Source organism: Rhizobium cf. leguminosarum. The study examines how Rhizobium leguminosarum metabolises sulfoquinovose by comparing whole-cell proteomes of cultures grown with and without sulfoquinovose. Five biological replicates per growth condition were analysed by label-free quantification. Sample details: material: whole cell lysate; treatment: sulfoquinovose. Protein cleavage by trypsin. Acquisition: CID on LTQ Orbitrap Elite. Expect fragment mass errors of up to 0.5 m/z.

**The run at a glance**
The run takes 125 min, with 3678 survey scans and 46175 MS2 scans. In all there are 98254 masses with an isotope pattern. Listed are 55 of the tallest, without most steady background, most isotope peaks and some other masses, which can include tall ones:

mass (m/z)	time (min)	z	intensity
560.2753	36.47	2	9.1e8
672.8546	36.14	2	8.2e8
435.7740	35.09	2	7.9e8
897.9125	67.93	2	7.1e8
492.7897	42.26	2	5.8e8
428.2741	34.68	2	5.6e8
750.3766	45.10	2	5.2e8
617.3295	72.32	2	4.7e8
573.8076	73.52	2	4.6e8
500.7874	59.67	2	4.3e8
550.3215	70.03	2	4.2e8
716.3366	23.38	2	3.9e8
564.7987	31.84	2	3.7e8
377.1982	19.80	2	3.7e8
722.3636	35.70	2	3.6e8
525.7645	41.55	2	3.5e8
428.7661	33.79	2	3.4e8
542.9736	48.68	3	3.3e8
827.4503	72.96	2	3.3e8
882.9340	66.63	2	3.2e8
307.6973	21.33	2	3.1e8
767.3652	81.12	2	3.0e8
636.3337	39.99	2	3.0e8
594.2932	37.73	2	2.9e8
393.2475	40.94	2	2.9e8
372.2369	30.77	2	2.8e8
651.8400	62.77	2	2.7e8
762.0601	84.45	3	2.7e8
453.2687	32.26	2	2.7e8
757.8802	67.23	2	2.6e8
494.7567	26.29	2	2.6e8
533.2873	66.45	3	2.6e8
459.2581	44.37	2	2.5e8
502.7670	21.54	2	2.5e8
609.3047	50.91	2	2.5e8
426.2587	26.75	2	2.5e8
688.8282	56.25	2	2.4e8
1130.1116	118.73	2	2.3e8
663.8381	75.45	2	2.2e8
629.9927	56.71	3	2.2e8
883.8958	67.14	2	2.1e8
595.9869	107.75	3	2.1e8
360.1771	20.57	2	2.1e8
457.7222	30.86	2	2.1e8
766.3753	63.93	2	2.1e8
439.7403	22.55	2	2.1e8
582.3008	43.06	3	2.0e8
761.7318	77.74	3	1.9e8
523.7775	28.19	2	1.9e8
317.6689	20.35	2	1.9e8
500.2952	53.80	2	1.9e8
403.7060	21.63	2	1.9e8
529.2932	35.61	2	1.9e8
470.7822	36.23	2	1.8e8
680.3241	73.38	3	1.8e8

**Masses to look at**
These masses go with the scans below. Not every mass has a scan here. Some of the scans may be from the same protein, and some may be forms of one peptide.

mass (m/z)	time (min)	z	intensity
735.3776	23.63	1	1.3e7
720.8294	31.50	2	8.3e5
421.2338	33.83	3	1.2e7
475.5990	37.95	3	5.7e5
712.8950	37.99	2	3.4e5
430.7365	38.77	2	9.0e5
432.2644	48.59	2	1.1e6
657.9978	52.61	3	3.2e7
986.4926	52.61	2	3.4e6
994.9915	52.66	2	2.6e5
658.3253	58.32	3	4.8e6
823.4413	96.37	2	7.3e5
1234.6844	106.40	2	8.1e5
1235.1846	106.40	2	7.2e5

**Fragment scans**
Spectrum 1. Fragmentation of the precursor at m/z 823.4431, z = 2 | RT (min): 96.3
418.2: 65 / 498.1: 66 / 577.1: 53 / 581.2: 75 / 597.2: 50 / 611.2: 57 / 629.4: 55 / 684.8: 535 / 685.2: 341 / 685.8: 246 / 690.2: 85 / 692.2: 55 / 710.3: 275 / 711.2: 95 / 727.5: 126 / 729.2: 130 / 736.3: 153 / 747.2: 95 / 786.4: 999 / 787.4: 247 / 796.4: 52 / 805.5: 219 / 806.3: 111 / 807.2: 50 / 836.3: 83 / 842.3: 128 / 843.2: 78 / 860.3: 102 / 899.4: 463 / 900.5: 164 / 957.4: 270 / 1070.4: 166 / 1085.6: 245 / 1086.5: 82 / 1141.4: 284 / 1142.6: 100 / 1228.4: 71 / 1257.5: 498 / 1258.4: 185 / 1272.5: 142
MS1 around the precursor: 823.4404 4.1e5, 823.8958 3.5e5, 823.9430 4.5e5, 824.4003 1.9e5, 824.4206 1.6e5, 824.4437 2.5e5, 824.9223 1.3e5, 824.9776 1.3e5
Marked peaks: [(418.2, "y4"), (786.4, "y8"), (899.4, "y9"), (1085.6, "y10"), (1142.6, "y11"), (1257.5, "y12"), (629.4, "y12(2+)"), (736.3, "y14(2+)"), (747.2, "b7"), (860.3, "b8"), (957.4, "b9"), (1228.4, "b12"), (727.5, "y14-H2O(2+)"), (729.2, "b7-H2O"), (842.3, "b8-H2O"), (787.4, "y8+i"), (900.5, "y9+i"), (1086.5, "y10+i"), (1258.4, "y12+i")]
Peptide matches:
1. SSTLN[Deamidated]GWLPSAILGTK: 98%
From: DUF917 family protein (A4A59_10895, A0A154INV0, Rhizobium leguminosarum)

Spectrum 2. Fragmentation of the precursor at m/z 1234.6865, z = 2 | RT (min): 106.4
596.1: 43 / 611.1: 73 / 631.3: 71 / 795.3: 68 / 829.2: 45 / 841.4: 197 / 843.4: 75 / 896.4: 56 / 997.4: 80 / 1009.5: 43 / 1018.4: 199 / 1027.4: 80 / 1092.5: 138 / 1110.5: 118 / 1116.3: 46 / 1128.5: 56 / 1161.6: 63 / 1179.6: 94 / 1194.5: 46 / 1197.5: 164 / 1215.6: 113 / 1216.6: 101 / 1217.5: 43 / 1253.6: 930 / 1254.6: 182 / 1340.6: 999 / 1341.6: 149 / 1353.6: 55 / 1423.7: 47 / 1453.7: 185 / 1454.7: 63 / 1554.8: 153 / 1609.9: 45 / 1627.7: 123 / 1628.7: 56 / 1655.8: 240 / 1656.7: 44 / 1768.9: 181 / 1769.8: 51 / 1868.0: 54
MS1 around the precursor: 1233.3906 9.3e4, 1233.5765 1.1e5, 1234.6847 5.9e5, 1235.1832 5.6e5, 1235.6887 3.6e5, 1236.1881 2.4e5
Marked peaks: [(631.3, "y6"), (841.4, "y8"), (1027.4, "y10"), (1253.6, "y12"), (1340.6, "y13"), (1453.7, "y14"), (1554.8, "y15"), (1655.8, "y16"), (1768.9, "y17"), (1868.0, "y18"), (1018.4, "y20(2+)"), (1092.5, "y21(2+)"), (1128.5, "b11"), (1215.6, "b12"), (1627.7, "b16"), (795.3, "b8-H2O"), (896.4, "b9-H2O"), (997.4, "b10-H2O"), (1110.5, "b11-H2O"), (1197.5, "b12-H2O"), (1423.7, "b14-H2O"), (1609.9, "b16-H2O"), (1216.6, "b12+i"), (1254.6, "y12+i"), (1341.6, "y13+i"), (1454.7, "y14+i"), (1628.7, "b16+i"), (1656.7, "y16+i"), (1769.8, "y17+i")]
Peptide matches:
1. LATFPAVITTLSPEGEPLSVGQLK: 99%
From: DUF917 family protein (A4A59_10895, A0A154INV0, Rhizobium leguminosarum)

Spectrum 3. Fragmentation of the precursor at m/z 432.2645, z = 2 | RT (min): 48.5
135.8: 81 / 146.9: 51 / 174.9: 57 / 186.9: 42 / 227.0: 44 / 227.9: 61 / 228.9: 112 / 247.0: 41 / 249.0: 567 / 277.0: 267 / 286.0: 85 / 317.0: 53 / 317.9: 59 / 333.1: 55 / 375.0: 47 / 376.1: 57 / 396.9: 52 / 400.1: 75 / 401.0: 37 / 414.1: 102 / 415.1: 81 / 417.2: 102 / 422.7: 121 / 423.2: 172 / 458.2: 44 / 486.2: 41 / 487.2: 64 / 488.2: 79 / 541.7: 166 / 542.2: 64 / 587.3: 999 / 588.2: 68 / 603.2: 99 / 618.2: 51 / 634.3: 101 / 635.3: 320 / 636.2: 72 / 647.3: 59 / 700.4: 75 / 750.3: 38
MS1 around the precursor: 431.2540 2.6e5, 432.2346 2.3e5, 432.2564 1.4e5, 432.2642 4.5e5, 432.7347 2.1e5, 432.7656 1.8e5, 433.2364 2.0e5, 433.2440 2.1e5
Marked peaks: [(146.9, "y1"), (458.2, "y4"), (587.3, "y5"), (700.4, "y6"), (277.0, "b2"), (618.2, "b5"), (249.0, "a2"), (423.2, "precursor-H2O(2+)"), (588.2, "y5+i")]
Peptide matches:
1. YIELVVK: 98%
From: DUF917 family protein (A4A59_10895, A0A154INV0, Rhizobium leguminosarum)

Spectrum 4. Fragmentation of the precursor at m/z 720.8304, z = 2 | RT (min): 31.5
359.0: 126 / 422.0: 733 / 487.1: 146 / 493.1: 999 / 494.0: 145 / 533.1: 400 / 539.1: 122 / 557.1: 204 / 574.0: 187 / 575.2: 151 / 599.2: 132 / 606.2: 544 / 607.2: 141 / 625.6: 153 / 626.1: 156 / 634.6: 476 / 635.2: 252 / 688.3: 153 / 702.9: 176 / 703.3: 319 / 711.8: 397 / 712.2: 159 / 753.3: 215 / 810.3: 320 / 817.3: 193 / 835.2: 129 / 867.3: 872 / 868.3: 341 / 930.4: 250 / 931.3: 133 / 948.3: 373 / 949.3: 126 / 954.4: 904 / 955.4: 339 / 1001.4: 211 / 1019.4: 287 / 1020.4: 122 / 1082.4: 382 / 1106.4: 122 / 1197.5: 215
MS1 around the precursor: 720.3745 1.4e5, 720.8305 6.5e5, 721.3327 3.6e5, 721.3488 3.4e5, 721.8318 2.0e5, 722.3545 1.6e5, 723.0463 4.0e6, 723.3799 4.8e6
Marked peaks: [(422.0, "y3"), (493.1, "y4"), (606.2, "y5"), (753.3, "y6"), (810.3, "y7"), (867.3, "y8"), (954.4, "y9"), (1082.4, "y10"), (1197.5, "y11"), (599.2, "y11(2+)"), (634.6, "y12(2+)"), (359.0, "b4"), (487.1, "b5"), (574.0, "b6"), (688.3, "b8"), (835.2, "b9"), (948.3, "b10"), (1019.4, "b11"), (1106.4, "b12"), (625.6, "y12-H2O(2+)"), (557.1, "b6-NH3"), (817.3, "b9-H2O"), (930.4, "b10-H2O"), (1001.4, "b11-H2O"), (711.8, "precursor-H2O(2+)"), (494.0, "y4+i"), (607.2, "y5+i"), (868.3, "y8+i"), (949.3, "b10+i"), (955.4, "y9+i"), (1020.4, "b11+i")]
Peptide matches:
1. TAADQSGGFIASC[Carbamidomethyl]R: 99%
From: a variant or close relative of DUF917 family protein (A4A59_10895, A0A154INV0, Rhizobium leguminosarum)

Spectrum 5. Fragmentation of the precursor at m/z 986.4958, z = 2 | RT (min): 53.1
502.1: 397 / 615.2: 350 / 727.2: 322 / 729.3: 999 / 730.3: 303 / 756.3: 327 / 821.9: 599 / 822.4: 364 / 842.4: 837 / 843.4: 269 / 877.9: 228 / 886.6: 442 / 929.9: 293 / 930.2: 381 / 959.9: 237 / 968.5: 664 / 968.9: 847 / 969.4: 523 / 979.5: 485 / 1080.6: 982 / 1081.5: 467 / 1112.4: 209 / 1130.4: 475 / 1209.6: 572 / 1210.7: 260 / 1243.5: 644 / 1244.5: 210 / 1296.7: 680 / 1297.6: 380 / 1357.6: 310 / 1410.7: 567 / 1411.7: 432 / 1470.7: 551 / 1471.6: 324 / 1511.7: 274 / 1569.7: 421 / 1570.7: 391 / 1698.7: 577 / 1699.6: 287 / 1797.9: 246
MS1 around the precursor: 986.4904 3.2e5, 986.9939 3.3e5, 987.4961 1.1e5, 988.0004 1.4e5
Marked peaks: [(502.1, "y4"), (729.3, "y6"), (842.4, "y7"), (979.5, "y8"), (1080.6, "y9"), (1209.6, "y10"), (1296.7, "y11"), (1410.7, "y12"), (1511.7, "y13"), (756.3, "y13(2+)"), (821.9, "y14(2+)"), (886.6, "y15(2+)"), (930.2, "y16(2+)"), (1130.4, "b10"), (1243.5, "b11"), (1357.6, "b12"), (1470.7, "b13"), (1569.7, "b14"), (1698.7, "b15"), (1797.9, "b16"), (1112.4, "b10-H2O"), (877.9, "y15-H2O(2+) or y15-NH3(2+)"), (730.3, "y6+i"), (843.4, "y7+i"), (1081.5, "y9+i"), (1210.7, "y10+i"), (1244.5, "b11+i"), (1297.6, "y11+i"), (1411.7, "y12+i"), (1471.6, "b13+i"), (1570.7, "b14+i"), (1699.6, "b15+i")]
Peptide matches:
1. LSEMTNSETHLNIVEVR: 99%
From: a variant or close relative of Small ribosomal subunit protein uS3 (rpsC, B5ZYU1, Rhizobium leguminosarum)

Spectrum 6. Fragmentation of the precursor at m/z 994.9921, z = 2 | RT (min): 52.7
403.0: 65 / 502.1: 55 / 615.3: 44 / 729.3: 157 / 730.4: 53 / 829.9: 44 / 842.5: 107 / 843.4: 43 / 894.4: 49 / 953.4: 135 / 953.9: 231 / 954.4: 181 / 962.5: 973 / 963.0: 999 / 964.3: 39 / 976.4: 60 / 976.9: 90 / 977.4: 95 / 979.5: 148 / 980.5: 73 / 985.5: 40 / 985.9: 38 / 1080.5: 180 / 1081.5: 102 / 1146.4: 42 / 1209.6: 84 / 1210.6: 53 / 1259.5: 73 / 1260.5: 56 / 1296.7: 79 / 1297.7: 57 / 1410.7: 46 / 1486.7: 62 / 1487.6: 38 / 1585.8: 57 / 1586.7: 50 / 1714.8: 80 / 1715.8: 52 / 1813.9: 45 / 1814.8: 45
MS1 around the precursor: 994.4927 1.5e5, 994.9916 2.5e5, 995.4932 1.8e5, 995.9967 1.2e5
Marked peaks: [(502.1, "y4"), (615.3, "y5"), (729.3, "y6"), (842.5, "y7"), (979.5, "y8"), (1080.5, "y9"), (1209.6, "y10"), (1296.7, "y11"), (1410.7, "y12"), (829.9, "y14(2+)"), (894.4, "y15(2+)"), (1146.4, "b10"), (1259.5, "b11"), (1486.7, "b13"), (1585.8, "b14"), (1714.8, "b15"), (1813.9, "b16"), (962.5, "y8-NH3"), (985.5, "precursor-H2O(2+)"), (730.4, "y6+i"), (843.4, "y7+i"), (980.5, "y8+i"), (1081.5, "y9+i"), (1210.6, "y10+i"), (1260.5, "b11+i"), (1297.7, "y11+i"), (1487.6, "b13+i"), (1586.7, "b14+i"), (1715.8, "b15+i"), (1814.8, "b16+i")]
Peptide matches:
1. LSEM[Oxidation]TNSETHLNIVEVR picked at isotope +1: 99%
From: a variant or close relative of Small ribosomal subunit protein uS3 (rpsC, B5ZYU1, Rhizobium leguminosarum)

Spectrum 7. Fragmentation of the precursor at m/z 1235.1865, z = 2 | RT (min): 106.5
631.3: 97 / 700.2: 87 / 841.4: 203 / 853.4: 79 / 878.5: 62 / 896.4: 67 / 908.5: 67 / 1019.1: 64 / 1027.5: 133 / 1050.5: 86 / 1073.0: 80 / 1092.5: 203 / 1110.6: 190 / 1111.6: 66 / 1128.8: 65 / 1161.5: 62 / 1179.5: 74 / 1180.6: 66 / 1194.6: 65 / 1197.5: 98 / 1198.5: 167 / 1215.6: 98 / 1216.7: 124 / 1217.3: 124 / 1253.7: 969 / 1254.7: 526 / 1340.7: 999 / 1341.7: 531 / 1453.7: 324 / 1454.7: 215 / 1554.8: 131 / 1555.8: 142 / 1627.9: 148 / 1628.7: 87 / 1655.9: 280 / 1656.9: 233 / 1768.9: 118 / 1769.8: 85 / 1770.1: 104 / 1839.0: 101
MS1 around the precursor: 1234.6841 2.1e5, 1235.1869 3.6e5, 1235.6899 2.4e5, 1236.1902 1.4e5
Marked peaks: [(631.3, "y6"), (841.4, "y8"), (1027.5, "y10"), (1253.7, "y12"), (1340.7, "y13"), (1453.7, "y14"), (1554.8, "y15"), (1655.9, "y16"), (1768.9, "y17"), (1092.5, "y21(2+)"), (700.2, "b7"), (1128.8, "b11"), (1215.6, "b12"), (1627.9, "b16"), (896.4, "b9-H2O"), (1110.6, "b11-H2O"), (1111.6, "b11-H2O+i"), (1254.7, "y12+i"), (1341.7, "y13+i"), (1454.7, "y14+i"), (1555.8, "y15+i"), (1628.7, "b16+i"), (1656.9, "y16+i"), (1769.8, "y17+i")]
Peptide matches:
1. LATFPAVITTLSPEGEPLSVGQLK picked at isotope +1: 90%
From: DUF917 family protein (A4A59_10895, A0A154INV0, Rhizobium leguminosarum)

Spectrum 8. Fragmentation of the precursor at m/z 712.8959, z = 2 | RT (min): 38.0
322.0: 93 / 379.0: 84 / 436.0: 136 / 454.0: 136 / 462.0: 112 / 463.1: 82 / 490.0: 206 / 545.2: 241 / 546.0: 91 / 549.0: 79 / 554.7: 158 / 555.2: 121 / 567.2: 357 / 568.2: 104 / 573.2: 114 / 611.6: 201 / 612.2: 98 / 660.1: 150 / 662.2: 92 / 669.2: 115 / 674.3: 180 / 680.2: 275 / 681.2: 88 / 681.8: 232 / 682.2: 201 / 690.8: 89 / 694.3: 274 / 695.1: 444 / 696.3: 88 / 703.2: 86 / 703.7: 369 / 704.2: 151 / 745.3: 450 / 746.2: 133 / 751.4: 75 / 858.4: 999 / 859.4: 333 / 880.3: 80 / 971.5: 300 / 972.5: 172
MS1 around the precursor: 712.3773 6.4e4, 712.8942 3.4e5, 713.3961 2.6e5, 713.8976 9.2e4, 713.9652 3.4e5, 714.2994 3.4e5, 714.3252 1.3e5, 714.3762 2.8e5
Marked peaks: [(545.2, "y5"), (674.3, "y6"), (745.3, "y7"), (858.4, "y8"), (971.5, "y9"), (554.7, "y10(2+)"), (454.0, "b5"), (567.2, "b6"), (680.2, "b7"), (751.4, "b8"), (880.3, "b9"), (436.0, "b5-H2O"), (549.0, "b6-H2O"), (662.2, "b7-H2O"), (703.7, "precursor-H2O(2+)"), (546.0, "y5+i"), (568.2, "b6+i"), (681.2, "b7+i"), (746.2, "y7+i"), (859.4, "y8+i"), (972.5, "y9+i")]
Peptide matches:
1. TTGGHILAEGVITR: 99%
From: DUF917 family protein (A4A59_10895, A0A154INV0, Rhizobium leguminosarum)

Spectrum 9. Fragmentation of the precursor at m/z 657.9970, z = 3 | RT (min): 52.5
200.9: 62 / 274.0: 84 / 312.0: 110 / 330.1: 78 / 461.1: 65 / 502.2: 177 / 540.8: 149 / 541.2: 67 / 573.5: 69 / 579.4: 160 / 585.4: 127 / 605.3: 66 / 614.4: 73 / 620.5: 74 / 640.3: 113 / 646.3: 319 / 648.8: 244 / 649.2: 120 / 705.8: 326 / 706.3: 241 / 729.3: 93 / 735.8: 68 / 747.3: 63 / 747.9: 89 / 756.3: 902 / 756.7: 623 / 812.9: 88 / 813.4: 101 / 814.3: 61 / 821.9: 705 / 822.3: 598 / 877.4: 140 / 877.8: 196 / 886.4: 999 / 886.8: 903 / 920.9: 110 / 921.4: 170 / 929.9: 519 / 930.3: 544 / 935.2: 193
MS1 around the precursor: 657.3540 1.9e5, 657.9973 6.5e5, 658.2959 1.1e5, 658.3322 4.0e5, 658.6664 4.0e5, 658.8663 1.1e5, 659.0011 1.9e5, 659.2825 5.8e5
Same neutral mass as scan 5, in a different charge state. The peaks in common include scan 5's y4, y6, y13(2+), y14(2+), y15(2+) and y16(2+).
Marked peaks: [(274.0, "y2"), (502.2, "y4"), (729.3, "y6"), (540.8, "y9(2+)"), (605.3, "y10(2+)"), (648.8, "y11(2+)"), (705.8, "y12(2+)"), (756.3, "y13(2+)"), (821.9, "y14(2+)"), (886.4, "y15(2+)"), (930.3, "y16(2+)"), (620.5, "y16(3+)"), (200.9, "b2"), (330.1, "b3"), (461.1, "b4"), (735.8, "b13(2+)"), (747.3, "y13-H2O(2+)"), (877.4, "y15-H2O(2+)")]
Peptide matches:
1. LSEMTNSETHLNIVEVR: 99%
From: a variant or close relative of Small ribosomal subunit protein uS3 (rpsC, B5ZYU1, Rhizobium leguminosarum)

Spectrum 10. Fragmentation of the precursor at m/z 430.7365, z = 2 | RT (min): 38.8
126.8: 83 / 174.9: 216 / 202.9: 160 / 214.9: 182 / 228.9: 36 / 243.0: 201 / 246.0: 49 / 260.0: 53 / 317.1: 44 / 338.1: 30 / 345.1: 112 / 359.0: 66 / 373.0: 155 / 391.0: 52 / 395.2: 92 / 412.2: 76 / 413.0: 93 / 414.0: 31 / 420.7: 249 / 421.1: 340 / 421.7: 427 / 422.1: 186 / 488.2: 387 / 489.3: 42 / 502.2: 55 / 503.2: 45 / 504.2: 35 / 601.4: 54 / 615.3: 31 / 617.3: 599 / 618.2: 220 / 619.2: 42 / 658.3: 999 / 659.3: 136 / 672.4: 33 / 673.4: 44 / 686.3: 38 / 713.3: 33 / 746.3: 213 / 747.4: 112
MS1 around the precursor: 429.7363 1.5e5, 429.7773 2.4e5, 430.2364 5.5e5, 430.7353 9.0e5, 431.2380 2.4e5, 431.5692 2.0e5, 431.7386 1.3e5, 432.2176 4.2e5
Marked peaks: [(246.0, "y2"), (359.0, "y3"), (488.2, "y4"), (601.4, "y5"), (658.3, "y6"), (395.2, "y7(2+)"), (202.9, "b2"), (260.0, "b3"), (373.0, "b4"), (502.2, "b5"), (615.3, "b6"), (686.3, "b7"), (228.9, "y2-NH3"), (345.1, "a4"), (174.9, "y1 or a2"), (421.7, "precursor-H2O(2+)"), (489.3, "y4+i"), (659.3, "y6+i")]
Peptide matches:
1. AMGIEIAR: 99%
From: DUF917 family protein (A4A59_10895, A0A154INV0, Rhizobium leguminosarum)

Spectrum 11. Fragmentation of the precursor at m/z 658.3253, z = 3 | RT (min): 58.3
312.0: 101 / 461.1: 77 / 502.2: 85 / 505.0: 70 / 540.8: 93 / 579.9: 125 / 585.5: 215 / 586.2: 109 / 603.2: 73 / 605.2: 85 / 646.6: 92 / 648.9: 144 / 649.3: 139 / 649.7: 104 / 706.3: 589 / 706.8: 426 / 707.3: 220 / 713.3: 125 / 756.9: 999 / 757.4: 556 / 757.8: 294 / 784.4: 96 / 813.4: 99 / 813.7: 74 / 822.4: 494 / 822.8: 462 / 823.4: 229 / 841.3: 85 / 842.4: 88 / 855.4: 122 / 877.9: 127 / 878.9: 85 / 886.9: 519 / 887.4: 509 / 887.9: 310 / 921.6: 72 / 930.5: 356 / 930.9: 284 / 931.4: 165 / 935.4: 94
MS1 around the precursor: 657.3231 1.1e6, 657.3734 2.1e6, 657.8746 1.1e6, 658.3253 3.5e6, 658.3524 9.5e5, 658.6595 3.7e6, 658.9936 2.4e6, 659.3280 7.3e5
Against scan 5, this peptide measures about 0.98 Da heavier. Shared peaks include that scan's y4, y7, y14(2+), y15(2+) and y16(2+).
Marked peaks: [(502.2, "y4"), (842.4, "y7"), (540.8, "y9(2+)"), (605.2, "y10(2+)"), (648.9, "y11(2+)"), (706.3, "y12(2+)"), (756.9, "y13(2+)"), (505.0, "y13(3+)"), (822.4, "y14(2+)"), (886.9, "y15(2+)"), (930.5, "y16(2+)"), (461.1, "b4"), (921.6, "y16-H2O(2+)")]
Peptide matches:
1. LSEMTN[Deamidated]SETHLNIVEVR: 80%
2. LSEMTNSETHLN[Deamidated]IVEVR: 15%
From: a variant or close relative of Small ribosomal subunit protein uS3 (rpsC, B5ZYU1, Rhizobium leguminosarum)

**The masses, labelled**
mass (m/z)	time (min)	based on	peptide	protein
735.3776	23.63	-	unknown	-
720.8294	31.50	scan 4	TAADQSGGFIASC[Carbamidomethyl]R	a variant or close relative of DUF917 family protein (A0A154INV0)
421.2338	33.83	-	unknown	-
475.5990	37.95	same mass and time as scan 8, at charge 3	TTGGHILAEGVITR	DUF917 family protein (A0A154INV0)
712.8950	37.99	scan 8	TTGGHILAEGVITR	DUF917 family protein (A0A154INV0)
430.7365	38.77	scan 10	AMGIEIAR	DUF917 family protein (A0A154INV0)
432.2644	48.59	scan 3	YIELVVK	DUF917 family protein (A0A154INV0)
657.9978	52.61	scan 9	LSEMTNSETHLNIVEVR	a variant or close relative of rpsC
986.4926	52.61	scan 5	LSEMTNSETHLNIVEVR	a variant or close relative of rpsC
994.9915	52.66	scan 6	LSEM[Oxidation]TNSETHLNIVEVR picked at isotope +1	a variant or close relative of rpsC
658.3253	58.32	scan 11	LSEMTN[Deamidated]SETHLNIVEVR (site uncertain)	a variant or close relative of rpsC
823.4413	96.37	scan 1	SSTLN[Deamidated]GWLPSAILGTK	DUF917 family protein (A0A154INV0)
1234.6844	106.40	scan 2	LATFPAVITTLSPEGEPLSVGQLK	DUF917 family protein (A0A154INV0)
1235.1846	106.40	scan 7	LATFPAVITTLSPEGEPLSVGQLK picked at isotope +1	DUF917 family protein (A0A154INV0)

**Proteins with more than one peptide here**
- Scans 1, 2, 3, 4, 7, 8 and 10: 6 peptides of DUF917 family protein (A4A59_10895, A0A154INV0, Rhizobium leguminosarum) or of its close relatives.